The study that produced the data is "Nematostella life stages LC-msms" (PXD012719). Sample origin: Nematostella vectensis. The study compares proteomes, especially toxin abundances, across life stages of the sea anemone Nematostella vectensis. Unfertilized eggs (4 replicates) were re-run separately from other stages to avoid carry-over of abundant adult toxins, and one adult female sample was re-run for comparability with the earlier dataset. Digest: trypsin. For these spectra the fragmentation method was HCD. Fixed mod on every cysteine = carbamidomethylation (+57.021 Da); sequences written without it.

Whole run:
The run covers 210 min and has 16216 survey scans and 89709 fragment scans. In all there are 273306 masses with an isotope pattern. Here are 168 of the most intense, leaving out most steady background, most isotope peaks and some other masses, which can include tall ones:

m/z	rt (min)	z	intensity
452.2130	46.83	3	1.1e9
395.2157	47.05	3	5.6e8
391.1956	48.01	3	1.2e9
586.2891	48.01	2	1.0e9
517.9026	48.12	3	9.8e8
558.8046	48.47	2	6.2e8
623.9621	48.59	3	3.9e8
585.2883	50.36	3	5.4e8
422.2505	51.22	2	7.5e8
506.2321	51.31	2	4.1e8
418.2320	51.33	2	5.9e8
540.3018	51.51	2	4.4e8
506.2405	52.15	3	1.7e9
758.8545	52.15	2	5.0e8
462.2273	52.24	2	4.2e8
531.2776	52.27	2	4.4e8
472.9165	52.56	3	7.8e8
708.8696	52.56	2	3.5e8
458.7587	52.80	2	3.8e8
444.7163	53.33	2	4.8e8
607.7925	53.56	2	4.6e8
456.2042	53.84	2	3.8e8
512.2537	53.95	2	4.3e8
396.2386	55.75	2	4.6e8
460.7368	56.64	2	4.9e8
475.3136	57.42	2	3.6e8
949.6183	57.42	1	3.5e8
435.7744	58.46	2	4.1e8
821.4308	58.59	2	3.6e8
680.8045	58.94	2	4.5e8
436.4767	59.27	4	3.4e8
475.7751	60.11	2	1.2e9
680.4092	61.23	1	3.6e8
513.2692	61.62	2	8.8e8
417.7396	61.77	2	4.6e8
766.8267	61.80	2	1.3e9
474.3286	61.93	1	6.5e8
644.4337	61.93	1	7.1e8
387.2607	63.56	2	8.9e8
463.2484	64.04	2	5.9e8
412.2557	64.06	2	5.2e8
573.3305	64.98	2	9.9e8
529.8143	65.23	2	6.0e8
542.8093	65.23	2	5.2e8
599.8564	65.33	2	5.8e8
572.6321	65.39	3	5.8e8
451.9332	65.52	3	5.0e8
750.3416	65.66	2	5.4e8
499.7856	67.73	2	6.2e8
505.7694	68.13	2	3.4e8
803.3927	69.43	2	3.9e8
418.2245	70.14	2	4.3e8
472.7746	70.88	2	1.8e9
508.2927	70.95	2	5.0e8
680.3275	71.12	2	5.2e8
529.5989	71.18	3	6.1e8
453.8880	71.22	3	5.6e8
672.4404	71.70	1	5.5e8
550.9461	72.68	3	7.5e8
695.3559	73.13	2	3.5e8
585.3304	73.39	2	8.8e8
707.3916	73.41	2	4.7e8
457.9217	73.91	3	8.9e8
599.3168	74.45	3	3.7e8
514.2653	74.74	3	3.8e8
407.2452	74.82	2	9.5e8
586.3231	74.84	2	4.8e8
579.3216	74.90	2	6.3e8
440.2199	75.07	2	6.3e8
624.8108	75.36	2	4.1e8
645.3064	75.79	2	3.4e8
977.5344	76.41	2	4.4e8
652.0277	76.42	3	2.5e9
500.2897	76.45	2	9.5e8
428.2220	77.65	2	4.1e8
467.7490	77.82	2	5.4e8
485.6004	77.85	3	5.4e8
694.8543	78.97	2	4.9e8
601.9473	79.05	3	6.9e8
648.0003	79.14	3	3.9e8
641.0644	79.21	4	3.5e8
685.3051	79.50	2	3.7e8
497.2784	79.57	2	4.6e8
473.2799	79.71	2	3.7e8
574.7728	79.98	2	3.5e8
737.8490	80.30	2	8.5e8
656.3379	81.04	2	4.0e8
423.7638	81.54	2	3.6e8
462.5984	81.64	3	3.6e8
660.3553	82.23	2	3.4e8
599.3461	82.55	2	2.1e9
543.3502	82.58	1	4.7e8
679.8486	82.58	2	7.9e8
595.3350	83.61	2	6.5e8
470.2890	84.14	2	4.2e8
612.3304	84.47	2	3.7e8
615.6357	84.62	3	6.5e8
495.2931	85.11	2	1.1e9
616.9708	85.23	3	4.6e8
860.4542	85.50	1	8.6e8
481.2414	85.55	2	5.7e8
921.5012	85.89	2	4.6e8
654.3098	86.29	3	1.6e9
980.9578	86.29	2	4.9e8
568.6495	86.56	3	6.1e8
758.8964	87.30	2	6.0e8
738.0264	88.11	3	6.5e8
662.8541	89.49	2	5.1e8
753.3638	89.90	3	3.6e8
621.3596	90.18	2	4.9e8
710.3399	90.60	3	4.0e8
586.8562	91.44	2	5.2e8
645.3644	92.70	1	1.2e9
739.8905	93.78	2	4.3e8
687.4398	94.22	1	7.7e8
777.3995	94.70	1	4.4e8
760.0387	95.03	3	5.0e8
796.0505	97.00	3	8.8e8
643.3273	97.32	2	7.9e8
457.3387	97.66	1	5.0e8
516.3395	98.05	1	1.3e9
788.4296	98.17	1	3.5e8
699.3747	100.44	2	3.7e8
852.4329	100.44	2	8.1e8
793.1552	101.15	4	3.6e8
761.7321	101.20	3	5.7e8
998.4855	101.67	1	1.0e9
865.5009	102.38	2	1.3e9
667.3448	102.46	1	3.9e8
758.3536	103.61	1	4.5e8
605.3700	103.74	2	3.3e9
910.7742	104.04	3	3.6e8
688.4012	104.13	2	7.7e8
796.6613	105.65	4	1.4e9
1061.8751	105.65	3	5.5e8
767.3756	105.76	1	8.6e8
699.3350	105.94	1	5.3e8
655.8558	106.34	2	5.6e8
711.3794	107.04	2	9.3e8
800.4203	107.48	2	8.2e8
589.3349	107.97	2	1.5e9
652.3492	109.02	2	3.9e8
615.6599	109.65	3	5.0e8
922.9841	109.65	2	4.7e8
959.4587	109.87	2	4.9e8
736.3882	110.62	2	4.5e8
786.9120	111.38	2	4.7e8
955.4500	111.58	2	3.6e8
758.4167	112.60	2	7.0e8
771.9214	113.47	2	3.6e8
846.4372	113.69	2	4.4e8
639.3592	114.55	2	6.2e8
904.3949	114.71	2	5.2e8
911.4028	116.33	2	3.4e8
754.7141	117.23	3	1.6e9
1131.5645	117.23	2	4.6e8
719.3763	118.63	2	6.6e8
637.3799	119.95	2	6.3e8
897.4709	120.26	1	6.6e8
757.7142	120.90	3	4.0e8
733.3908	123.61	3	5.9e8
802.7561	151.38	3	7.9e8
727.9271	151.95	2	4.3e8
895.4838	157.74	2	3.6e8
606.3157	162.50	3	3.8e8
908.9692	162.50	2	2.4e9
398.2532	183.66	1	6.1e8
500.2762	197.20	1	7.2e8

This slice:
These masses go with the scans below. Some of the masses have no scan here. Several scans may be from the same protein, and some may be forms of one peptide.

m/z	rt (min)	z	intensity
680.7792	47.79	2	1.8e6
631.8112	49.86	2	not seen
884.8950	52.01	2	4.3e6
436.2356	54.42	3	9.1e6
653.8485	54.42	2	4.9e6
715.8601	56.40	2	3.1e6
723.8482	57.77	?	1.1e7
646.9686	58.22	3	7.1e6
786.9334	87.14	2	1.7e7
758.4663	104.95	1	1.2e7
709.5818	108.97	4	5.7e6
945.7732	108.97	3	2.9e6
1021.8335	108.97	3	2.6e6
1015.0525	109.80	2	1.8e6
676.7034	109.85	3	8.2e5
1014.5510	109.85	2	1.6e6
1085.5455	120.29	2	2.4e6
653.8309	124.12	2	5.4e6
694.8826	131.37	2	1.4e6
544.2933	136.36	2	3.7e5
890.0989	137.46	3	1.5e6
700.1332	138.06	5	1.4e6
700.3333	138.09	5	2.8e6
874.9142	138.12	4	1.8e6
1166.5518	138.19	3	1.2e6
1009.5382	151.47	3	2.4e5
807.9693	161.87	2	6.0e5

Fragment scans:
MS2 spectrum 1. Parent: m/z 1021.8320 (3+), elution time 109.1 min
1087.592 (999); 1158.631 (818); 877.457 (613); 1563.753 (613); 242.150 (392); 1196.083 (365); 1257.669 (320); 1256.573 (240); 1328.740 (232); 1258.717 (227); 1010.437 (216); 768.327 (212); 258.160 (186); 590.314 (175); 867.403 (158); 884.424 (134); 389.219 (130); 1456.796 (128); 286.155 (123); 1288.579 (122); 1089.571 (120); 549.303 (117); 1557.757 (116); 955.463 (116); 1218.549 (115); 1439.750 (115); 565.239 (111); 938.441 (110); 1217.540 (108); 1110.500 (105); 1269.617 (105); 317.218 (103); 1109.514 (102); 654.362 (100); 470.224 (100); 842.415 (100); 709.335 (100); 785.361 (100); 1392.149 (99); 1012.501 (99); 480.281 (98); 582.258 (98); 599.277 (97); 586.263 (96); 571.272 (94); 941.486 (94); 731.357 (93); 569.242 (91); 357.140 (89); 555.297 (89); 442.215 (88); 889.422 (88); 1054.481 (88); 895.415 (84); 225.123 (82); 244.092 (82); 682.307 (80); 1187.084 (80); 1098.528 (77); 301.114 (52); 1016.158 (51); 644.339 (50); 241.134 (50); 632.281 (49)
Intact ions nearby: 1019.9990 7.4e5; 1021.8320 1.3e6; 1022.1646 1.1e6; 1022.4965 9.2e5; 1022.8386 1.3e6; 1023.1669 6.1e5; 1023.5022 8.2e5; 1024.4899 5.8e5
Interpreted peaks: 1087.592 -> y9; 1257.669 -> b12; 709.335 -> b13^2; 895.415 -> b16^2; 1217.540 -> b21^2
Call: DLEGVVRFGAVNCQEDWGLCQRQGIR as its M+1 isotope
Chance of being right: 35%
Lower-ranked matches: none
Source protein: DnaJ homolog subfamily C member 10 (NEMVEDRAFT_v1g163820, A7RXE0), if the peptide is right

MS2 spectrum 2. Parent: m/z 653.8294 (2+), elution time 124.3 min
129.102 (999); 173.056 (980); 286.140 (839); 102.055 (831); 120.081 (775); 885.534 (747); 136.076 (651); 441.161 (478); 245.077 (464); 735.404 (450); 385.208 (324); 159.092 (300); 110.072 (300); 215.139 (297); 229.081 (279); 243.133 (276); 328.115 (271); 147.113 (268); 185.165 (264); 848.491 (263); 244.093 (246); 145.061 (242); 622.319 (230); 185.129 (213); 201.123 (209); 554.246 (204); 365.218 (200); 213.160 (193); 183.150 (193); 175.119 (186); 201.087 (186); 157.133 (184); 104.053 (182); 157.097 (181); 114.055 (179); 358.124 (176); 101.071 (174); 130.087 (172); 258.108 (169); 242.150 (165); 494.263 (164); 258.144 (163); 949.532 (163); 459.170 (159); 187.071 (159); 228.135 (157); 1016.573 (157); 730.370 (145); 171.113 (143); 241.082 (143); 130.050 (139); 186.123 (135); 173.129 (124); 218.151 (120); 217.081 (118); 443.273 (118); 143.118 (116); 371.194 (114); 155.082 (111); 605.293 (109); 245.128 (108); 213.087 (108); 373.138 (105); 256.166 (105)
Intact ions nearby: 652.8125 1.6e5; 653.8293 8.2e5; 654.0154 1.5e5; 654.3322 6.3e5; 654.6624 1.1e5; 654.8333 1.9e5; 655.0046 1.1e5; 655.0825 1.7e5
Interpreted peaks: 147.113 -> y1; 218.151 -> y2; 365.218 -> y3; 494.263 -> y4; 622.319 -> y5; 735.404 -> y6; 848.491 -> y7; 949.532 -> y8; 114.055 -> b1; 229.081 -> b2; 358.124 -> b3; 459.170 -> b4; 129.102 -> y1-H2O; 130.087 -> y1-NH3; 201.123 -> y2-NH3; 605.293 -> y5-NH3; 441.161 -> b4-H2O; 554.246 -> b5-H2O; 201.087 -> a2; 371.194 -> internal-IQE; 101.071 -> imm(Q); 102.055 -> imm(E); 120.081 -> imm(F)
Call: (+42.01)-ADETLIQEFAK
Chance of being right: 99%
Lower-ranked matches: none
Source protein: arginine--tRNA ligase (NEMVEDRAFT_v1g207386, A7S643)

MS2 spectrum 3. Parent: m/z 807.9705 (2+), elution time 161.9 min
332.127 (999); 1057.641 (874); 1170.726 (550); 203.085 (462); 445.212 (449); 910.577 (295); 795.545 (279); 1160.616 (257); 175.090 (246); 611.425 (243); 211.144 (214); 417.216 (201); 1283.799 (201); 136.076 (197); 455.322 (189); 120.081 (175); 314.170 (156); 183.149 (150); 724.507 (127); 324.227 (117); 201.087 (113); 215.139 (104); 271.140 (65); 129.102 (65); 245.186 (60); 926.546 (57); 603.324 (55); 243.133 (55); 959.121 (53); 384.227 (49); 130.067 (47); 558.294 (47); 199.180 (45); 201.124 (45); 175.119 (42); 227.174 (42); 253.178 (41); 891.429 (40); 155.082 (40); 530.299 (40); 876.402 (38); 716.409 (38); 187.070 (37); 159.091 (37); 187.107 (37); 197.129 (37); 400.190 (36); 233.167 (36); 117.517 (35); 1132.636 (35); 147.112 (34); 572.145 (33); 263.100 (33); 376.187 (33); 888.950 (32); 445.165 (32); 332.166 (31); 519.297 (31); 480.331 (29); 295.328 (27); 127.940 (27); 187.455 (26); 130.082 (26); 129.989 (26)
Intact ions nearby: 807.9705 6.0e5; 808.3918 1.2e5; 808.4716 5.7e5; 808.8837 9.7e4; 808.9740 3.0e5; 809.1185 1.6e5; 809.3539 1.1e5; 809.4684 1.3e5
Interpreted peaks: 245.186 -> y2; 455.322 -> y4; 611.425 -> y5; 724.507 -> y6; 795.545 -> y7; 910.577 -> y8; 1057.641 -> y9; 1170.726 -> y10; 1283.799 -> y11; 203.085 -> b2; 332.127 -> b3; 445.212 -> b4; 558.294 -> b5; 891.429 -> b8; 1160.616 -> b10; 227.174 -> y2-H2O; 175.090 -> a2; 417.216 -> a4; 530.299 -> a5; 183.149 -> internal-PL-CO; 187.070 -> internal-DA; 201.087 -> internal-AE; 211.144 -> internal-PL; 215.139 -> internal-EI-CO; 243.133 -> internal-EI; 314.170 -> internal-AEI; 324.227 -> internal-PLL; 376.187 -> internal-IFD; 480.331 -> internal-LRPL; 120.081 -> imm(F)
Call: MAEIIFDALRPLLL
Chance of being right: 99%
Lower-ranked matches: none
Source protein: SGNH hydrolase-type esterase domain-containing protein (NEMVEDRAFT_v1g238792, A7RJR5)

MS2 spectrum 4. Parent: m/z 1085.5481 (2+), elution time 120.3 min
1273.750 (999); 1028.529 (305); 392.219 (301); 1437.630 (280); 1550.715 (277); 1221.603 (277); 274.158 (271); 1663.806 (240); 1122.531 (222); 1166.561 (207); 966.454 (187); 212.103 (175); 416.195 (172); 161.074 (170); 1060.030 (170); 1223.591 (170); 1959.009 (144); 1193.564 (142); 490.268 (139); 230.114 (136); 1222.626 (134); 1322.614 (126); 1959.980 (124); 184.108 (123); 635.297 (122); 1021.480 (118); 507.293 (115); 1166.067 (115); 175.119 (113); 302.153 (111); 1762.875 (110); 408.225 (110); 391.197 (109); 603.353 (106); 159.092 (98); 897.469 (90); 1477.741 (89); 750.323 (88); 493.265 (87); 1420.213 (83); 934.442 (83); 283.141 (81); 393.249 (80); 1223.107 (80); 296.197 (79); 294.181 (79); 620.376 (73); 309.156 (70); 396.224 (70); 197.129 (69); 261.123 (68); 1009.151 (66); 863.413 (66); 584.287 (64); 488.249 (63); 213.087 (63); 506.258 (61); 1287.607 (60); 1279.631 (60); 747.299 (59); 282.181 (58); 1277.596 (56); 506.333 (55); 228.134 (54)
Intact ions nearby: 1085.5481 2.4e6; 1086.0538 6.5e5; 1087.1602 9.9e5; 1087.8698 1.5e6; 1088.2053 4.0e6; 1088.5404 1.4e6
Interpreted peaks: 175.119 -> y1; 635.297 -> y5; 750.323 -> y6; 863.413 -> y7; 934.442 -> y8; 1021.480 -> y9; 1122.531 -> y10; 1193.564 -> y11; 1322.614 -> y12; 1437.630 -> y13; 1550.715 -> y14; 1663.806 -> y15; 1762.875 -> y16; 1959.009 -> y18; 1028.529 -> y19^2; 212.103 -> b2; 309.156 -> b3; 408.225 -> b4; 507.293 -> b5; 620.376 -> b6; 391.197 -> b4-NH3; 490.268 -> b5-NH3; 603.353 -> b6-NH3; 184.108 -> a2; 294.181 -> internal-PPV; 296.197 -> internal-PVV; 393.249 -> internal-PPVV; 506.333 -> internal-PPVVL
Call: NPPVVLLDEATSALDTETER
Chance of being right: 98%
Lower-ranked matches: none
Source protein: ATP-binding cassette sub-family B member 6 (NEMVEDRAFT_v1g99533, A7S028)

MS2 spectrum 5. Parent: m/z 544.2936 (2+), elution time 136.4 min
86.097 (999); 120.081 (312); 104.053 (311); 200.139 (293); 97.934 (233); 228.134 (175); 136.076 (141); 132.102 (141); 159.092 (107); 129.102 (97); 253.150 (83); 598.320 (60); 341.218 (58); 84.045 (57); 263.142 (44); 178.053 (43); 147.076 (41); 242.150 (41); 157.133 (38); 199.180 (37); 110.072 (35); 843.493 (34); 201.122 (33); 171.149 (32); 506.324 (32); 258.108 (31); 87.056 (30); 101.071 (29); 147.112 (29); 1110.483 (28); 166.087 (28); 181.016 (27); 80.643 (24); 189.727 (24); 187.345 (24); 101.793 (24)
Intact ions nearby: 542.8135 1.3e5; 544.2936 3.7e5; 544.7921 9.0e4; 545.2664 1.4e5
Interpreted peaks: none made
Call: not identified

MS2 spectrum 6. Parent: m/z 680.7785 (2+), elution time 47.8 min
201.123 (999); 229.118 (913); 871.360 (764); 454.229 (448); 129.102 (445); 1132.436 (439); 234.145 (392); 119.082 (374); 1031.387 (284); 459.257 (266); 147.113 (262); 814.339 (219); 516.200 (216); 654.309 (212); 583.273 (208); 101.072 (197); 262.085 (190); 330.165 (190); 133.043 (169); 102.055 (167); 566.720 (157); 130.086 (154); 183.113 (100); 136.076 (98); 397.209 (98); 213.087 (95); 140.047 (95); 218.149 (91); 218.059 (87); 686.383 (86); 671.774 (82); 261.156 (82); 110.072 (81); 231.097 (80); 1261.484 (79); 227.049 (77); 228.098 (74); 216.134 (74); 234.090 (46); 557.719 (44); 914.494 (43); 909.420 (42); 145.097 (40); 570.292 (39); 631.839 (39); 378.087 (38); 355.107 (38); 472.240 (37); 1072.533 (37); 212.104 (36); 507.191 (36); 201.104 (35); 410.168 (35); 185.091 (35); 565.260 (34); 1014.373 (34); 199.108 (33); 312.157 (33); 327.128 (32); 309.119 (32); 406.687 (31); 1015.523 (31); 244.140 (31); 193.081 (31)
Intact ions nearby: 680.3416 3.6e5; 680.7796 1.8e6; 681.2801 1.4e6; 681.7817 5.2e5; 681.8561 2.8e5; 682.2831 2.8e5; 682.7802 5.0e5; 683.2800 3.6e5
Interpreted peaks: 147.113 -> y1; 234.145 -> y2; 397.209 -> y3; 454.229 -> y4; 583.273 -> y5; 654.309 -> y6; 814.339 -> y7; 871.360 -> y8; 1031.387 -> y9; 516.200 -> y9^2; 1132.436 -> y10; 566.720 -> y10^2; 1261.484 -> y11; 229.118 -> b2; 330.165 -> b3; 129.102 -> y1-H2O; 130.086 -> y1-NH3; 216.134 -> y2-H2O; 565.260 -> y5-H2O; 1014.373 -> y9-NH3; 507.191 -> y9-H2O^2; 557.719 -> y10-H2O^2; 312.157 -> b3-H2O; 201.123 -> a2; 671.774 -> prec-H2O^2; 213.087 -> internal-ET-H2O; 218.059 -> internal-CG; 231.097 -> internal-ET; 234.090 -> internal-TC-CO; 262.085 -> internal-TC; 378.087 -> internal-CGC; 102.055 -> imm(E); 133.043 -> imm(C(cam)); 136.076 -> imm(Y)
Call: VETCGCAEGYSK
Chance of being right: 99%
Lower-ranked matches: none
Source protein: Vacuolar protein sorting-associated protein 26C (NEMVEDRAFT_v1g167750, A7S8I4)

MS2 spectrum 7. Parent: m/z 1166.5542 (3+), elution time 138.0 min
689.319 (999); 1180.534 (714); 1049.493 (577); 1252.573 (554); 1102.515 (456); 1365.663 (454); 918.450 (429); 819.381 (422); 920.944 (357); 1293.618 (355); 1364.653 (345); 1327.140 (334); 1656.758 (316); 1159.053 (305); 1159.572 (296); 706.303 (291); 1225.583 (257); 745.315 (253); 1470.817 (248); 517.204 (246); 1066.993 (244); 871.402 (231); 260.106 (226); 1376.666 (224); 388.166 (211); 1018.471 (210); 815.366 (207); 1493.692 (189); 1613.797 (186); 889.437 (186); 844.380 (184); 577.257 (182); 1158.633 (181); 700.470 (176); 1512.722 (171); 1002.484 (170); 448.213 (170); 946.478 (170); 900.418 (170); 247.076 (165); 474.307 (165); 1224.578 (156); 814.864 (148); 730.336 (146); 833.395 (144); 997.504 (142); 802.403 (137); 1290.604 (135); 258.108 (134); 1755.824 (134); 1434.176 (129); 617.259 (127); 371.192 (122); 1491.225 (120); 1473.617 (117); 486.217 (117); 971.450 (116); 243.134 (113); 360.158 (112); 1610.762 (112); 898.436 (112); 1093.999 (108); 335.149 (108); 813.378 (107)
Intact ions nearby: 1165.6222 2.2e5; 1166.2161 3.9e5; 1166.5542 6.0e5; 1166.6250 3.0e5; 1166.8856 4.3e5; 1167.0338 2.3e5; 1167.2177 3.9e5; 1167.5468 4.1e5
Interpreted peaks: 448.213 -> y4; 577.257 -> y5; 706.303 -> y6; 819.381 -> y7; 918.450 -> y8; 1049.493 -> y9; 1180.534 -> y10; 1293.618 -> y11; 1364.653 -> y12; 1493.692 -> y13; 1656.758 -> y14; 1755.824 -> y15; 1327.140 -> y22^2; 1376.666 -> y23^2; 1434.176 -> y24^2; 260.106 -> b2; 388.166 -> b3; 517.204 -> b4; 745.315 -> b6; 844.380 -> b7; 1225.583 -> b10; 814.864 -> b13^2; 871.402 -> b14^2; 920.944 -> b15^2; 1002.484 -> b16^2; 1066.993 -> b17^2; 1102.515 -> b18^2; 1159.053 -> b19^2; 1224.578 -> b20^2; 1610.762 -> y27-NH3^2; 1093.999 -> b18-NH3^2; 243.134 -> internal-EL; 258.108 -> internal-QE; 371.192 -> internal-QEL; 486.217 -> internal-QELD; 815.366 -> b13^2 13C; 1365.663 -> y12 13C
Call: CVQELDVPHFHHELVYEAIMMVLEEGSER as its M+1 isotope
Chance of being right: 99%
Lower-ranked matches: none
Source protein: Programmed cell death protein 4 (NEMVEDRAFT_v1g233387, A7SMV1)

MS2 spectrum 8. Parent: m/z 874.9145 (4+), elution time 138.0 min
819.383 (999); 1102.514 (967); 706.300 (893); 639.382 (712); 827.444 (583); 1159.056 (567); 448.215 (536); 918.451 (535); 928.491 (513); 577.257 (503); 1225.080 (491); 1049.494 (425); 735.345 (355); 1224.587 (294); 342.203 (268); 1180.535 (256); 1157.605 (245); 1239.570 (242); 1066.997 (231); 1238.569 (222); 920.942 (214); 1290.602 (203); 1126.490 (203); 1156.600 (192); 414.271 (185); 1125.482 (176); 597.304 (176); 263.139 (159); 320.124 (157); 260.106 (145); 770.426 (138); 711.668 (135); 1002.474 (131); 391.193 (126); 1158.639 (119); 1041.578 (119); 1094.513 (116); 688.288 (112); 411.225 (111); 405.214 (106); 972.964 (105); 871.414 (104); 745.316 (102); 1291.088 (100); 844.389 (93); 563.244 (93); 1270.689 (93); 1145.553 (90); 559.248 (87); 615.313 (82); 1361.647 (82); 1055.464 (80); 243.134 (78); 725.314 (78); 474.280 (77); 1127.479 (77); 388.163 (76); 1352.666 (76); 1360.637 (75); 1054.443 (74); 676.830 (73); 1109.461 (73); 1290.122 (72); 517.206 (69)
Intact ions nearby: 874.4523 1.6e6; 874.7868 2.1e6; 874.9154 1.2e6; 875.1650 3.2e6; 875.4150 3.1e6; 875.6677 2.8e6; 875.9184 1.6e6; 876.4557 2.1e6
Interpreted peaks: 391.193 -> y3; 448.215 -> y4; 577.257 -> y5; 706.300 -> y6; 819.383 -> y7; 918.451 -> y8; 1049.494 -> y9; 1180.535 -> y10; 260.106 -> b2; 388.163 -> b3; 517.206 -> b4; 745.316 -> b6; 844.389 -> b7; 871.414 -> b14^2; 920.942 -> b15^2; 1002.474 -> b16^2; 1066.997 -> b17^2; 711.668 -> b17^3; 1102.514 -> b18^2; 735.345 -> b18^3; 1159.056 -> b19^2; 1224.587 -> b20^2; 559.248 -> y5-H2O; 688.288 -> y6-H2O; 243.134 -> internal-EL; 263.139 -> internal-VY; 342.203 -> internal-ELV; 1225.080 -> b20^2 13C
Call: CVQELDVPHFHHELVYEAIMMVLEEGSER
Chance of being right: 99%
Lower-ranked matches: none
Source protein: Programmed cell death protein 4 (NEMVEDRAFT_v1g233387, A7SMV1)

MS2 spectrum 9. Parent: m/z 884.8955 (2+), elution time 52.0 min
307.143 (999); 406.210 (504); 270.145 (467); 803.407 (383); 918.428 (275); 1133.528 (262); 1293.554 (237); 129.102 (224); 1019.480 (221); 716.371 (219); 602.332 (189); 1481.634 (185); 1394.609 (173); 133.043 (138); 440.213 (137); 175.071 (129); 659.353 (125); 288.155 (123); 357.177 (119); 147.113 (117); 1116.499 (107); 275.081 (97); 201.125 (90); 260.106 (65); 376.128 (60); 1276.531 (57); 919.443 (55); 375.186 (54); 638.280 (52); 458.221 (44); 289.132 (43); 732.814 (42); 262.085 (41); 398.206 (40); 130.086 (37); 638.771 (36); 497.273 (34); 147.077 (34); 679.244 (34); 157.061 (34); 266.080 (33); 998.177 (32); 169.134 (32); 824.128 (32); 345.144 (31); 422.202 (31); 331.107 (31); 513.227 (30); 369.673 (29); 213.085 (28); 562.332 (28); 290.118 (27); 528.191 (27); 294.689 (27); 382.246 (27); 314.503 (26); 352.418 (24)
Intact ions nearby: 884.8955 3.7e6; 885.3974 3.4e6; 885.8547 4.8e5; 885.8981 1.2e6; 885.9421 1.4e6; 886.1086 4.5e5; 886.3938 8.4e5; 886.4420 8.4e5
Interpreted peaks: 147.113 -> y1; 307.143 -> y2; 406.210 -> y3; 602.332 -> y5; 659.353 -> y6; 716.371 -> y7; 803.407 -> y8; 918.428 -> y9; 1019.480 -> y10; 1133.528 -> y11; 1293.554 -> y12; 1394.609 -> y13; 1481.634 -> y14; 175.071 -> b2; 288.155 -> b3; 375.186 -> b4; 129.102 -> y1-H2O; 130.086 -> y1-NH3; 289.132 -> y2-H2O; 290.118 -> y2-NH3; 1116.499 -> y11-NH3; 1276.531 -> y12-NH3; 638.280 -> y12-H2O^2; 638.771 -> y12-NH3^2; 732.814 -> y14-NH3^2; 157.061 -> b2-H2O; 270.145 -> b3-H2O; 357.177 -> b4-H2O; 458.221 -> b5-H2O; 147.077 -> a2; 201.125 -> internal-SI; 260.106 -> internal-VC; 262.085 -> internal-TC; 275.081 -> internal-CN; 376.128 -> internal-TCN; 133.043 -> imm(C(cam))
Call: SSISTCNTDSGGPVVCK
Chance of being right: 99%
Lower-ranked matches: none
Source protein: Transmembrane protease serine 5 (NEMVEDRAFT_v1g108942, A7S8P7)

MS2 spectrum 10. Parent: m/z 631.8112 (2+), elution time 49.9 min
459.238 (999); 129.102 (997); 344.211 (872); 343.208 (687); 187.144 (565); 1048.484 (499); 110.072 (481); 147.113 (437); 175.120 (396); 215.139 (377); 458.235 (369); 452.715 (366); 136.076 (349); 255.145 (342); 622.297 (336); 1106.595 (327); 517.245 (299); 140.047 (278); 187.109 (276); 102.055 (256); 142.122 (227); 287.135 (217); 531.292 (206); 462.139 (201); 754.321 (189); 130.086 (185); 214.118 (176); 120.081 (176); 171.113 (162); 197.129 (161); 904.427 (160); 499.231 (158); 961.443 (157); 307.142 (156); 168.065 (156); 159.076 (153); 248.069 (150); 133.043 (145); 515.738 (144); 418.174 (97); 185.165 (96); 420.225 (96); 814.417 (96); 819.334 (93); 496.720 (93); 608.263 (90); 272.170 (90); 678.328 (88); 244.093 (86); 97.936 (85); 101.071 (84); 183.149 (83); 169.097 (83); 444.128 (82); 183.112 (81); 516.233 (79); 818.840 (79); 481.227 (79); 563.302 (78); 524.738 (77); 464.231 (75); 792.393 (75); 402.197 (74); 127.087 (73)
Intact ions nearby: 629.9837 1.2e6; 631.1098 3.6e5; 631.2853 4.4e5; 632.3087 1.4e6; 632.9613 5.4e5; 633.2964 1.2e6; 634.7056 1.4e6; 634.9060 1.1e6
Interpreted peaks: 147.113 -> y1; 464.231 -> y4; 563.302 -> y5; 678.328 -> y6; 904.427 -> y8; 452.715 -> y8^2; 961.443 -> y9; 481.227 -> y9^2; 1048.484 -> y10; 524.738 -> y10^2; 215.139 -> b2; 129.102 -> y1-H2O; 130.086 -> y1-NH3; 515.738 -> y10-H2O^2; 516.233 -> y10-NH3^2; 197.129 -> b2-H2O; 187.144 -> a2; 102.055 -> imm(E)
Call: LTSGPEDVDTTK
Chance of being right: 99%
Lower-ranked matches: none
Source protein: DnaJ homolog subfamily C member 10 (NEMVEDRAFT_v1g163820, A7RXE0)

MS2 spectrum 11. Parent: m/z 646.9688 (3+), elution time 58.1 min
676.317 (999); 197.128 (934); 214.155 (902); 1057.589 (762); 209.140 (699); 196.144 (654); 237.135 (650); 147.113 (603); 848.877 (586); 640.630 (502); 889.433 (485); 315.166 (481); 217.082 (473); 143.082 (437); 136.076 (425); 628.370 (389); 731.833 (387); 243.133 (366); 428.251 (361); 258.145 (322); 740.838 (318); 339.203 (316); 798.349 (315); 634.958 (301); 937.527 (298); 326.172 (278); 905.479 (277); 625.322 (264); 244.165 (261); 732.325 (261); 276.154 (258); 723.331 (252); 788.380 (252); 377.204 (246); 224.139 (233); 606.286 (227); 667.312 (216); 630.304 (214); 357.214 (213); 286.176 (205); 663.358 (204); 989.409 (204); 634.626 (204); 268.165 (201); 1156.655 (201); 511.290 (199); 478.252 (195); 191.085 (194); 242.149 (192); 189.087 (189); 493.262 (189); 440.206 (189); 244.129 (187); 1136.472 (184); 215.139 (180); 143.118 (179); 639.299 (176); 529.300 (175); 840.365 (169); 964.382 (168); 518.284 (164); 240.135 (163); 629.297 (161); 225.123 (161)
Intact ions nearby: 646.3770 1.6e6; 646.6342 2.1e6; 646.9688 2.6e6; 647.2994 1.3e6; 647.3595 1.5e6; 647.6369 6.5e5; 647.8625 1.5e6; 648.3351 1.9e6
Interpreted peaks: 147.113 -> y1; 276.154 -> y2; 377.204 -> y3; 478.252 -> y4; 625.322 -> y5; 788.380 -> y6; 889.433 -> y7; 676.317 -> y12^2; 740.838 -> y13^2; 798.349 -> y14^2; 848.877 -> y15^2; 242.149 -> b2; 258.145 -> y2-H2O; 639.299 -> y11-NH3^2; 667.312 -> y12-H2O^2; 731.833 -> y13-H2O^2; 732.325 -> y13-NH3^2; 840.365 -> y15-NH3^2; 224.139 -> b2-H2O; 225.123 -> b2-NH3; 326.172 -> b3-NH3; 440.206 -> b4-H2O; 723.331 -> b7-H2O; 214.155 -> a2; 640.630 -> prec-H2O^3; 189.087 -> internal-TD-CO; 197.128 -> internal-IT-H2O; 215.139 -> internal-IT; 217.082 -> internal-TD; 136.076 -> imm(Y)
Call: QITDEGPNGHTYFTTEK as its M+1 isotope
Chance of being right: 99%
Lower-ranked matches: none
Source protein: Ig-like domain-containing protein (NEMVEDRAFT_v1g246645, A7SPS4)

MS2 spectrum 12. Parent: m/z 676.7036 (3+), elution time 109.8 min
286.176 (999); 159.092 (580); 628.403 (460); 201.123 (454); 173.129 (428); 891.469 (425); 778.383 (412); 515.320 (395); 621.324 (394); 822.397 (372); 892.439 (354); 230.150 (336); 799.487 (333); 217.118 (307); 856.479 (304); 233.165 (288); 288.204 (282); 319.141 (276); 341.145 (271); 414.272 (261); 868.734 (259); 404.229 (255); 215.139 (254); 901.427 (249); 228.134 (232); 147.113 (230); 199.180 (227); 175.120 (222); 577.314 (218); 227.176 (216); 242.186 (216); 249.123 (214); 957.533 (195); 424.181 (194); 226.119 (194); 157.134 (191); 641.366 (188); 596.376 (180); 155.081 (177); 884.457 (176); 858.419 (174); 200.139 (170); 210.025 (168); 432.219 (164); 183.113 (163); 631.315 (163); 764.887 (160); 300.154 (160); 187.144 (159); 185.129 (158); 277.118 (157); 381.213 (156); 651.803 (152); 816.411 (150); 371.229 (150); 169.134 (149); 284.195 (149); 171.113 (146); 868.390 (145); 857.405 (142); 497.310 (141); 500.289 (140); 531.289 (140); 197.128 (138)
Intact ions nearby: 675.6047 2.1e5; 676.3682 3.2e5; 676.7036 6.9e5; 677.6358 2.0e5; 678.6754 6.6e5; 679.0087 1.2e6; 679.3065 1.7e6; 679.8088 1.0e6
Interpreted peaks: 175.120 -> y1; 288.204 -> y2; 631.315 -> y5; 778.383 -> y6; 891.469 -> y7; 228.134 -> b2; 497.310 -> b5; 596.376 -> b6; 381.213 -> b4-NH3; 200.139 -> a2
Call: QVIGVVPQDTVLFNNDIR as its M+1 isotope
Chance of being right: 90%
Lower-ranked matches: none
Source protein: ATP-binding cassette sub-family B member 6 (NEMVEDRAFT_v1g99533, A7S028)

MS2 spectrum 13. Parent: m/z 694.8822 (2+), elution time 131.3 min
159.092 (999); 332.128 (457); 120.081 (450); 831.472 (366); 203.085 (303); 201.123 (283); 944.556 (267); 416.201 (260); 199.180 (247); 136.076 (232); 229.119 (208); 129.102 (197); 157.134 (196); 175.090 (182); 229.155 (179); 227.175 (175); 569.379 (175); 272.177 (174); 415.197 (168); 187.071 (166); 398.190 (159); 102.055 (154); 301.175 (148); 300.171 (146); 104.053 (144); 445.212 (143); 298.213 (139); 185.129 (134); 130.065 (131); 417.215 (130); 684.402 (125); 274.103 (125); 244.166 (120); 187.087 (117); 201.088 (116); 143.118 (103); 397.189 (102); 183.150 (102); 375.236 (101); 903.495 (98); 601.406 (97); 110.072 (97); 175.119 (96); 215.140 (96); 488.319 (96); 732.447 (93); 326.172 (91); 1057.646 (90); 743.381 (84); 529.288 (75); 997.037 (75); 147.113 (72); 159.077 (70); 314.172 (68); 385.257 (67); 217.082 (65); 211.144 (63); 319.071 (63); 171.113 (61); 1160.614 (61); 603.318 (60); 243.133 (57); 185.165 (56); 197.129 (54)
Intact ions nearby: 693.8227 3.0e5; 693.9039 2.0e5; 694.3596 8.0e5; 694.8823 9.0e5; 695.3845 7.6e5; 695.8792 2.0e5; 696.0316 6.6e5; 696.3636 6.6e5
Against scan 3, this peptide measures about 226.18 Da lighter. Shared peaks include scan 3's b2, b3, b4 and b10. Shifted by that mass: that scan's y5 to 385.257 (y3 here), y7 to 569.379 (y5 here), y8 to 684.402 (y6 here), y9 to 831.472 (y7 here), y10 to 944.556 (y8 here).
Interpreted peaks: 229.155 -> y2; 385.257 -> y3; 569.379 -> y5; 684.402 -> y6; 831.472 -> y7; 944.556 -> y8; 1057.646 -> y9; 203.085 -> b2; 332.128 -> b3; 445.212 -> b4; 1160.614 -> b10; 211.144 -> y2-H2O; 175.090 -> a2; 417.215 -> a4; 314.172 -> internal-AEI; 102.055 -> imm(E); 104.053 -> imm(M); 120.081 -> imm(F)
Call: MAEIIFDALRPL
Chance of being right: 99%
Lower-ranked matches: none
Source protein: SGNH hydrolase-type esterase domain-containing protein (NEMVEDRAFT_v1g238792, A7RJR5)

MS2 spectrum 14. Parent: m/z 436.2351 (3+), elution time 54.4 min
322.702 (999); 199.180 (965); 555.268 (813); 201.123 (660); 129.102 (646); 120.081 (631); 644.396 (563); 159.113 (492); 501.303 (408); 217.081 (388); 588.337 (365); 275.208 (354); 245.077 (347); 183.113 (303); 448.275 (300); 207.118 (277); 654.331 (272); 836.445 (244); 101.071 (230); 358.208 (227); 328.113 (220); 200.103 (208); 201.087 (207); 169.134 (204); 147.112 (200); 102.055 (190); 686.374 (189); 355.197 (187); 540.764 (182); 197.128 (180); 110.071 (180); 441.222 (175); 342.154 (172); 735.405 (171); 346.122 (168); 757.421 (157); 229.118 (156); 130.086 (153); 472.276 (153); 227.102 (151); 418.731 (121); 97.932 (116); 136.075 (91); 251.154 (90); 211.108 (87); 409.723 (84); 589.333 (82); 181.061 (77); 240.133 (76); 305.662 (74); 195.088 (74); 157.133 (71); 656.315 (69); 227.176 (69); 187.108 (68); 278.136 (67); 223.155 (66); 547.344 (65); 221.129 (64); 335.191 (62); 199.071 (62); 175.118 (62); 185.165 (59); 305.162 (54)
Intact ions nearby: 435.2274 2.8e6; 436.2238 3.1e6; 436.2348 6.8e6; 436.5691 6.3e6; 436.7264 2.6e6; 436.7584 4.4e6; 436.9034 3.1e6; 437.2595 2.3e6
Interpreted peaks: 147.112 -> y1; 275.208 -> y2; 501.303 -> y4; 251.154 -> y4^2; 588.337 -> y5; 735.405 -> y6; 836.445 -> y7; 418.731 -> y7^2; 540.764 -> y9^2; 227.176 -> b2; 129.102 -> y1-H2O; 130.086 -> y1-NH3; 409.723 -> y7-H2O^2; 199.180 -> a2; 328.113 -> internal-DET-H2O; 346.122 -> internal-DET; 355.197 -> internal-PEK; 102.055 -> imm(E); 120.081 -> imm(F)
Call: LIDETFSPEKK
Chance of being right: 99%
Lower-ranked matches: none
Source protein: Ig-like domain-containing protein (NEMVEDRAFT_v1g246645, A7SPS4)

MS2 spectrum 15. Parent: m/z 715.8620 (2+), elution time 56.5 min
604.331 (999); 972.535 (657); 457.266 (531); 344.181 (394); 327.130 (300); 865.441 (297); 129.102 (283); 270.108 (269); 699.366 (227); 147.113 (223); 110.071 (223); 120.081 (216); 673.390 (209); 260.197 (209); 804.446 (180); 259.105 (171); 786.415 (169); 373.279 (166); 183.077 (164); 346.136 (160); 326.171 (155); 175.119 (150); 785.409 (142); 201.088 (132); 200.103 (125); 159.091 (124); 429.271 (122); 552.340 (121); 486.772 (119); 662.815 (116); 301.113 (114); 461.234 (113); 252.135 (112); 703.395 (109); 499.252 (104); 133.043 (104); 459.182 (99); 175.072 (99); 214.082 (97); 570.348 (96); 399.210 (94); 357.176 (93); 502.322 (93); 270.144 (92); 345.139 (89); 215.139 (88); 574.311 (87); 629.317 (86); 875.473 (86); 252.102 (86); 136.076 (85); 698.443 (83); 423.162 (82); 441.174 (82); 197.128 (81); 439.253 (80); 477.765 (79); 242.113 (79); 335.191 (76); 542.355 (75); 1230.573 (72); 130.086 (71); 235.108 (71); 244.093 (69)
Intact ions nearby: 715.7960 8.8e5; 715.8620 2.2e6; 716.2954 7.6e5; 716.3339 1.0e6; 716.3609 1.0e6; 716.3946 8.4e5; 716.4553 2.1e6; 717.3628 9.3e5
Interpreted peaks: 147.113 -> y1; 335.191 -> y3; 604.331 -> y6; 703.395 -> y7; 804.446 -> y8; 875.473 -> y9; 972.535 -> y10; 486.772 -> y10^2; 201.088 -> b2; 345.139 -> b4; 459.182 -> b5; 129.102 -> y1-H2O; 130.086 -> y1-NH3; 477.765 -> y10-H2O^2; 183.077 -> b2-H2O; 270.108 -> b3-H2O; 327.130 -> b4-H2O; 441.174 -> b5-H2O; 252.135 -> internal-PAT-H2O; 259.105 -> internal-SGN; 270.144 -> internal-PAT; 346.136 -> internal-SSGN; 357.176 -> internal-PTAS
Call: (+42.01)-ASSGNPATVPTASTK
Chance of being right: 99%
Lower-ranked matches: none
Source protein: Programmed cell death protein 4 (NEMVEDRAFT_v1g233387, A7SMV1)

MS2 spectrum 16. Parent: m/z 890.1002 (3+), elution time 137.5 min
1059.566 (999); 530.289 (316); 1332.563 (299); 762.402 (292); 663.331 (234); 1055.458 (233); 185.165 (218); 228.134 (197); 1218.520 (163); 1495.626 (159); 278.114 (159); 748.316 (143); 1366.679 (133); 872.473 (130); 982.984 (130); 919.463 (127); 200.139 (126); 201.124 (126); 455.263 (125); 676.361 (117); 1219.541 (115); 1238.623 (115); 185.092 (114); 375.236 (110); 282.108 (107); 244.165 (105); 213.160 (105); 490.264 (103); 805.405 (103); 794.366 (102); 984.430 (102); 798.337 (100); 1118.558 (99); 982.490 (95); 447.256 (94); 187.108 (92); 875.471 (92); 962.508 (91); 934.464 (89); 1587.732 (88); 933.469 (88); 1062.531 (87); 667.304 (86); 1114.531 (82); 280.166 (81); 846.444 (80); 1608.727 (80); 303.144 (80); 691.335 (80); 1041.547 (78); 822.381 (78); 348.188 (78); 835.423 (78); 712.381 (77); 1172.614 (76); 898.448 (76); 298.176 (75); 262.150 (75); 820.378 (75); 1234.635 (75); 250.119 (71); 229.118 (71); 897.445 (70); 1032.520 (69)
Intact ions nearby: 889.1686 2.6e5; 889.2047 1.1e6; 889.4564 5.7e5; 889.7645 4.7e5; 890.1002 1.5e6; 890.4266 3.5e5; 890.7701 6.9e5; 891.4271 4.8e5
Interpreted peaks: 348.188 -> y3; 447.256 -> y4; 663.331 -> y6; 762.402 -> y7; 875.471 -> y8; 962.508 -> y9; 1059.566 -> y10; 530.289 -> y10^2; 667.304 -> b6; 798.337 -> b7; 984.430 -> b8; 1055.458 -> b9; 1218.520 -> b10; 1332.563 -> b11; 1495.626 -> b12; 748.316 -> b12^2; 1608.727 -> b13; 1041.547 -> y10-H2O; 187.108 -> a2; 185.092 -> internal-PS; 185.165 -> internal-IV-CO; 201.124 -> internal-SL; 213.160 -> internal-IV; 229.118 -> internal-EV; 250.119 -> internal-YN-CO; 278.114 -> internal-YN; 280.166 -> internal-LPS-H2O; 298.176 -> internal-LPS
Call: DVDSLHMWAYNYLPSIVSEVNSK as its M+1 isotope
Chance of being right: 99%
Lower-ranked matches: none
Source protein: DnaJ homolog subfamily C member 10 (NEMVEDRAFT_v1g163820, A7RXE0)

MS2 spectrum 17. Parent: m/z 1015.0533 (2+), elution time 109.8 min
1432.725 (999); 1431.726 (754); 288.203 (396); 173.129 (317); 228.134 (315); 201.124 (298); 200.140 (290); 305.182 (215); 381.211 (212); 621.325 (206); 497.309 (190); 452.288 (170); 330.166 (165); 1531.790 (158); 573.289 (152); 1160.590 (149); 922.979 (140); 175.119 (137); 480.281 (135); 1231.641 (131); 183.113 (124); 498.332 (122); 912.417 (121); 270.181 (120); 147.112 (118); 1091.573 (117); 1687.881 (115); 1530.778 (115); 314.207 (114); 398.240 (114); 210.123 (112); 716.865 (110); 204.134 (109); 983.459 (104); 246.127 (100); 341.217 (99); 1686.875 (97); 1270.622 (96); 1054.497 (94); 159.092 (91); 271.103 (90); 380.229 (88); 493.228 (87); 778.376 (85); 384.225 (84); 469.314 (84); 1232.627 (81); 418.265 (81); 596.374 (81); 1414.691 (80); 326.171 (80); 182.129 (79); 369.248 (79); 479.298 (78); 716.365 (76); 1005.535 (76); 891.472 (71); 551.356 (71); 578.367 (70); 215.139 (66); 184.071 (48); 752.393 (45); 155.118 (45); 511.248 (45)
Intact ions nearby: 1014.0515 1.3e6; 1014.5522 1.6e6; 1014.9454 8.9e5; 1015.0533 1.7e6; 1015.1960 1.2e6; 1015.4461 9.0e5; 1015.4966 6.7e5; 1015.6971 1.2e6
Interpreted peaks: 175.119 -> y1; 288.203 -> y2; 778.376 -> y6; 891.472 -> y7; 1091.573 -> y9; 1431.726 -> y12; 716.365 -> y12^2; 1530.778 -> y13; 1686.875 -> y15; 228.134 -> b2; 341.217 -> b3; 398.240 -> b4; 497.309 -> b5; 596.374 -> b6; 1414.691 -> y12-NH3; 210.123 -> b2-H2O; 380.229 -> b4-H2O; 381.211 -> b4-NH3; 479.298 -> b5-H2O; 480.281 -> b5-NH3; 578.367 -> b6-H2O; 200.140 -> a2; 469.314 -> a5; 1005.535 -> prec-NH3^2; 270.181 -> internal-VIG; 314.207 -> internal-TVL; 369.248 -> internal-VIGV; 716.865 -> y12^2 13C; 1432.725 -> y12 13C; 1531.790 -> y13 13C; 1687.881 -> y15 13C
Call: QVIGVVPQDTVLFNNDIR as its M+2 isotope
Chance of being right: 99%
Lower-ranked matches: none
Source protein: ATP-binding cassette sub-family B member 6 (NEMVEDRAFT_v1g99533, A7S028)

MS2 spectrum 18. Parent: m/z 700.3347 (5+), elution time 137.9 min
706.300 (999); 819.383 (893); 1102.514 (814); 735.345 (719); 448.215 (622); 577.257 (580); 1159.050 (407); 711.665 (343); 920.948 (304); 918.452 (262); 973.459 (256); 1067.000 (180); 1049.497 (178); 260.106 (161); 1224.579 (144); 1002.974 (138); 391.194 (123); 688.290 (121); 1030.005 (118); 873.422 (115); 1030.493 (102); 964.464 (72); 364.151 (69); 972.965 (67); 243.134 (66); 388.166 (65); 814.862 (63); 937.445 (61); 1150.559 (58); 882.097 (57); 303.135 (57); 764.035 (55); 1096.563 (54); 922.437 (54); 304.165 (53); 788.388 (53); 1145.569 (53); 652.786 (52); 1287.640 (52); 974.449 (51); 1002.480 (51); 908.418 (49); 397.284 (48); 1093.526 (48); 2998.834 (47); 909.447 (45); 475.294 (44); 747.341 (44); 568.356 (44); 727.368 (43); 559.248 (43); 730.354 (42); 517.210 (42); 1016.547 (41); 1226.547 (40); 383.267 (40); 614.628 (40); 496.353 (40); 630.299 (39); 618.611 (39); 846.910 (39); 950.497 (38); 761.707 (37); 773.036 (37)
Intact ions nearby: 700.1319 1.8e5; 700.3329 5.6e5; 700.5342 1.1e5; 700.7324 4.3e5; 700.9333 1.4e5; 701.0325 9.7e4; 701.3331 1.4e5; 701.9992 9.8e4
Interpreted peaks: 304.165 -> y2; 391.194 -> y3; 448.215 -> y4; 577.257 -> y5; 706.300 -> y6; 819.383 -> y7; 918.452 -> y8; 1049.497 -> y9; 747.341 -> y13^2; 260.106 -> b2; 388.166 -> b3; 517.210 -> b4; 630.299 -> b5; 814.862 -> b13^2; 920.948 -> b15^2; 1002.480 -> b16^2; 1067.000 -> b17^2; 711.665 -> b17^3; 1102.514 -> b18^2; 735.345 -> b18^3; 1159.050 -> b19^2; 773.036 -> b19^3; 1224.579 -> b20^2; 559.248 -> y5-H2O; 688.290 -> y6-H2O; 1093.526 -> b18-H2O^2; 1150.559 -> b19-NH3^2; 243.134 -> internal-EL; 364.151 -> internal-YEA; 1002.974 -> b16^2 13C
Call: CVQELDVPHFHHELVYEAIMMVLEEGSER as its M+1 isotope
Chance of being right: 99%
Lower-ranked matches: none
Source protein: Programmed cell death protein 4 (NEMVEDRAFT_v1g233387, A7SMV1)

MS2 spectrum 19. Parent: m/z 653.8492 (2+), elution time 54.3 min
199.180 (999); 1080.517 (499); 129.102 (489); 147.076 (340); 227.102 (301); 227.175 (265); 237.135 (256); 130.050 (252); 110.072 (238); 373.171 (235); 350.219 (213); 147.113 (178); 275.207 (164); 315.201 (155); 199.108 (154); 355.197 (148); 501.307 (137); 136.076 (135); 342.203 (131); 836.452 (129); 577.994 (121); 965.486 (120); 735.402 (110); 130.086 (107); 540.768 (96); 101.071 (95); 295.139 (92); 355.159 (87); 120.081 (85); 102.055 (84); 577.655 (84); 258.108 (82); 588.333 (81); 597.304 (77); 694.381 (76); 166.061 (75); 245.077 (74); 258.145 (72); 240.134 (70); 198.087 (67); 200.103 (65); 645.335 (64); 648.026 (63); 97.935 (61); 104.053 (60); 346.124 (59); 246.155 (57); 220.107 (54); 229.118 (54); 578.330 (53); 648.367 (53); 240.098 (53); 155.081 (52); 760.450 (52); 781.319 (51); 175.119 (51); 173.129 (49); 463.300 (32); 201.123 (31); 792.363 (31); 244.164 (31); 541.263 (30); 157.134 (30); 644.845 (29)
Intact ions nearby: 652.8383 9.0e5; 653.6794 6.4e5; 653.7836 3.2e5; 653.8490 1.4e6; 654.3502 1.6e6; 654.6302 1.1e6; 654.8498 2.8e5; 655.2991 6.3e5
Same neutral mass as scan 14, at another charge and at about the same time. The peaks in common include scan 14's b2, y1, y2, y4, y5, y6, y7 and y9^2.
Interpreted peaks: 147.113 -> y1; 275.207 -> y2; 501.307 -> y4; 588.333 -> y5; 735.402 -> y6; 836.452 -> y7; 965.486 -> y8; 1080.517 -> y9; 540.768 -> y9^2; 597.304 -> y10^2; 227.175 -> b2; 342.203 -> b3; 129.102 -> y1-H2O; 130.086 -> y1-NH3; 199.180 -> a2; 644.845 -> prec-H2O^2; 645.335 -> prec-NH3^2; 346.124 -> internal-DET; 355.197 -> internal-PEK; 102.055 -> imm(E); 120.081 -> imm(F)
Call: LIDETFSPEKK
Chance of being right: 99%
Lower-ranked matches: none
Source protein: Ig-like domain-containing protein (NEMVEDRAFT_v1g246645, A7SPS4)

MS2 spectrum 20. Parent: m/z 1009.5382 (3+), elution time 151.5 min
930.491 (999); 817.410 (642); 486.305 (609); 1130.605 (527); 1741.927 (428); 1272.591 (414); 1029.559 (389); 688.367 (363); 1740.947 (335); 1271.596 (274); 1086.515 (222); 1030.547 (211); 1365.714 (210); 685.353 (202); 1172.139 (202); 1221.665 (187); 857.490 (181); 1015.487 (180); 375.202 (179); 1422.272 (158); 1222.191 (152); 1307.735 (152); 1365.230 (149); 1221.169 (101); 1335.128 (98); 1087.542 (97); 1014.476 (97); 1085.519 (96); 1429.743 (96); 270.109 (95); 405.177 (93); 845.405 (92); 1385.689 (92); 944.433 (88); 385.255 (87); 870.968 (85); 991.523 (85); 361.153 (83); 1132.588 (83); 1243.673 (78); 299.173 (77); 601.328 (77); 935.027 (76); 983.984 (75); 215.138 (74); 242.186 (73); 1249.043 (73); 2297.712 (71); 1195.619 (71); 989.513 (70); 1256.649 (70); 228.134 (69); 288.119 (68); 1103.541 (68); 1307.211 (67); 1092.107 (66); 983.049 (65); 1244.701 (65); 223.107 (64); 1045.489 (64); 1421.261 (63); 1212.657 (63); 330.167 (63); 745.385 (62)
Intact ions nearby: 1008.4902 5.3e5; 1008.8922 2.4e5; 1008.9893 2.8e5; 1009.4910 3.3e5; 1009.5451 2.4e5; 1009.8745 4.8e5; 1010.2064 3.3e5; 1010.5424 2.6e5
Interpreted peaks: 385.255 -> y3; 486.305 -> y4; 601.328 -> y5; 688.367 -> y6; 817.410 -> y7; 930.491 -> y8; 1029.559 -> y9; 1130.605 -> y10; 1243.673 -> y11; 1429.743 -> y13; 1740.947 -> y16; 870.968 -> y16^2; 935.027 -> y17^2; 1221.169 -> y22^2; 1307.211 -> y24^2; 1421.261 -> y26^2; 299.173 -> b3; 685.353 -> b7; 1045.489 -> b10; 983.049 -> y18-NH3^2; 1212.657 -> y22-NH3^2; 1365.714 -> b13-H2O; 215.138 -> internal-IT; 242.186 -> internal-LK; 270.109 -> internal-DTA-H2O; 288.119 -> internal-DTA; 330.167 -> internal-LDT; 361.153 -> internal-CSI; 1221.665 -> y22^2 13C
Call: GQLDTAVCSILKPITGELTVIESDTPIR
Chance of being right: 99%
Lower-ranked matches: none
Source protein: Vacuolar protein sorting-associated protein 26C (NEMVEDRAFT_v1g167750, A7S8I4)
Likely interfering peptide: NIFEQIWAAEDYEIFK (2+), giving 228.134 -> b2; 375.202 -> b3; 745.385 -> b6; 1014.476 -> y8; 1085.519 -> y9; 1271.596 -> y10

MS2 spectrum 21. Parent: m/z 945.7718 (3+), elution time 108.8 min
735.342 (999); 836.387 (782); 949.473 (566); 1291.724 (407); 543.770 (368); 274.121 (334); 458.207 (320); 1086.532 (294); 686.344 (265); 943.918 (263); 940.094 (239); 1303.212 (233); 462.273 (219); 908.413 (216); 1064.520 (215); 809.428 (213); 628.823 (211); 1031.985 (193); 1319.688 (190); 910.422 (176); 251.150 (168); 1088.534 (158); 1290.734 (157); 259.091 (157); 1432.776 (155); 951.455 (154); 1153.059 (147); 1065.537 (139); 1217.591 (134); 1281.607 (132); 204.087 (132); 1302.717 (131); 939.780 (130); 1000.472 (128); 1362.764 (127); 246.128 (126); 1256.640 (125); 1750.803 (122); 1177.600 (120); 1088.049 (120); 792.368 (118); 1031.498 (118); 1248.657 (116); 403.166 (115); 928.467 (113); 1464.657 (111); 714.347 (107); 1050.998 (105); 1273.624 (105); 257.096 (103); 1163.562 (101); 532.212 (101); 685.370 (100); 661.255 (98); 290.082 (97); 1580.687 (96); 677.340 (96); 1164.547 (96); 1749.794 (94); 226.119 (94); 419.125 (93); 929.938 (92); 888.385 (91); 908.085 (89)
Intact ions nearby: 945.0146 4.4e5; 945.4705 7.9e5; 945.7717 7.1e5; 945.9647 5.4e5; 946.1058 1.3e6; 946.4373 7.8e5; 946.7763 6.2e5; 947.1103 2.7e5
Interpreted peaks: 735.342 -> y6; 836.387 -> y7; 949.473 -> y8; 1086.532 -> y9; 543.770 -> y9^2; 1256.640 -> y11; 628.823 -> y11^2; 686.344 -> y12^2; 910.422 -> y15^2; 1031.498 -> y17^2; 1088.049 -> y18^2; 1281.607 -> y21^2; 908.085 -> y22^3; 274.121 -> b2; 403.166 -> b3; 532.212 -> b4; 661.255 -> b5; 888.385 -> b7; 1163.562 -> b9; 1464.657 -> b11; 1749.794 -> b14; 943.918 -> b15^2; 1000.472 -> b16^2; 1050.998 -> b17^2; 677.340 -> y12-H2O^2; 246.128 -> a2; 939.780 -> prec-H2O^3; 940.094 -> prec-NH3^3; 226.119 -> internal-PQ; 251.150 -> internal-LH; 290.082 -> internal-CE; 419.125 -> internal-CEE; 908.413 -> y22^3 13C; 1750.803 -> b14 13C
Call: LCEEELNKFWDDGLHLTPQGYDR
Chance of being right: 99%
Lower-ranked matches: none
Source protein: SGNH hydrolase-type esterase domain-containing protein (NEMVEDRAFT_v1g238792, A7RJR5)

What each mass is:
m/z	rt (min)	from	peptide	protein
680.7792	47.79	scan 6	VETCGCAEGYSK	Vacuolar protein sorting-associated protein 26C (A7S8I4)
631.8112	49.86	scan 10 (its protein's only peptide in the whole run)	LTSGPEDVDTTK	DnaJ homolog subfamily C member 10 (A7RXE0) (rests on one peptide)
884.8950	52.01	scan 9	SSISTCNTDSGGPVVCK	Transmembrane protease serine 5 (A7S8P7)
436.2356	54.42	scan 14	LIDETFSPEKK	Ig-like domain-containing protein (A7SPS4)
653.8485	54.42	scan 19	LIDETFSPEKK	Ig-like domain-containing protein (A7SPS4)
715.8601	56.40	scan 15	(+42.01)-ASSGNPATVPTASTK	Programmed cell death protein 4 (A7SMV1)
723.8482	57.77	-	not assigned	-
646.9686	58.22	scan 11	QITDEGPNGHTYFTTEK as its M+1 isotope	Ig-like domain-containing protein (A7SPS4)
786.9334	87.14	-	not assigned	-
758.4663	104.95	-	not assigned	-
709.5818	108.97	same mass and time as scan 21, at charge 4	LCEEELNKFWDDGLHLTPQGYDR	SGNH hydrolase-type esterase domain-containing protein (A7RJR5)
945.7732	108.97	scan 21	LCEEELNKFWDDGLHLTPQGYDR	SGNH hydrolase-type esterase domain-containing protein (A7RJR5)
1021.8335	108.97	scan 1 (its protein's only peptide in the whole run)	DLEGVVRFGAVNCQEDWGLCQRQGIR as its M+1 isotope (only a guess)	DnaJ homolog subfamily C member 10 (A7RXE0), if the peptide is right (rests on one peptide)
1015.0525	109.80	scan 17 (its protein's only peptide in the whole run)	QVIGVVPQDTVLFNNDIR as its M+2 isotope	ATP-binding cassette sub-family B member 6 (A7S028) (rests on one peptide)
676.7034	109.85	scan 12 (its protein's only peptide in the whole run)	QVIGVVPQDTVLFNNDIR as its M+1 isotope	ATP-binding cassette sub-family B member 6 (A7S028) (rests on one peptide)
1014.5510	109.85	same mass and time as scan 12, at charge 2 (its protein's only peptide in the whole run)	QVIGVVPQDTVLFNNDIR as its M+1 isotope	ATP-binding cassette sub-family B member 6 (A7S028) (rests on one peptide)
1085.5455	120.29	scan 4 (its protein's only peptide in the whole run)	NPPVVLLDEATSALDTETER	ATP-binding cassette sub-family B member 6 (A7S028) (rests on one peptide)
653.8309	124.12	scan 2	(+42.01)-ADETLIQEFAK	arginine--tRNA ligase (A7S643)
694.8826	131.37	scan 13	MAEIIFDALRPL	SGNH hydrolase-type esterase domain-containing protein (A7RJR5)
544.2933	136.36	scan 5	not assigned	-
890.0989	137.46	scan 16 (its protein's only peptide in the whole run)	DVDSLHMWAYNYLPSIVSEVNSK as its M+1 isotope	DnaJ homolog subfamily C member 10 (A7RXE0) (rests on one peptide)
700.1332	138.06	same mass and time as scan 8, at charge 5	CVQELDVPHFHHELVYEAIMMVLEEGSER	Programmed cell death protein 4 (A7SMV1)
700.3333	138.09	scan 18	CVQELDVPHFHHELVYEAIMMVLEEGSER as its M+1 isotope	Programmed cell death protein 4 (A7SMV1)
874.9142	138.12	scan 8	CVQELDVPHFHHELVYEAIMMVLEEGSER	Programmed cell death protein 4 (A7SMV1)
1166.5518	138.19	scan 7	CVQELDVPHFHHELVYEAIMMVLEEGSER as its M+1 isotope	Programmed cell death protein 4 (A7SMV1)
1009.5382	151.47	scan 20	GQLDTAVCSILKPITGELTVIESDTPIR	Vacuolar protein sorting-associated protein 26C (A7S8I4)
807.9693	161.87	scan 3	MAEIIFDALRPLLL	SGNH hydrolase-type esterase domain-containing protein (A7RJR5)

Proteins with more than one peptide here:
- Scans 3, 13 and 21: 3 peptides of SGNH hydrolase-type esterase domain-containing protein (NEMVEDRAFT_v1g238792, A7RJR5). These scans cover residues 169-205 of its 205 residues.
- Scans 4, 12 and 17: 2 peptides of ATP-binding cassette sub-family B member 6 (NEMVEDRAFT_v1g99533, A7S028). These scans cover residues 533-550 and 613-632 of its 676 residues.
- Scans 6 and 20: 2 peptides of Vacuolar protein sorting-associated protein 26C (NEMVEDRAFT_v1g167750, A7S8I4). These scans cover residues 181-208 and 217-228 of its 273 residues.
- Scans 7, 8, 15 and 18: 2 peptides of Programmed cell death protein 4 (NEMVEDRAFT_v1g233387, A7SMV1). These scans cover residues 2-16 and 327-355 of its 443 residues.
- Scans 10 and 16: 2 peptides of DnaJ homolog subfamily C member 10 (NEMVEDRAFT_v1g163820, A7RXE0). These scans cover residues 324-335 and 636-658 of its 844 residues. Scan 1 may belong here too.
- Scans 11, 14 and 19: 2 peptides of Ig-like domain-containing protein (NEMVEDRAFT_v1g246645, A7SPS4). These scans cover residues 75-91 and 195-205 of its 426 residues.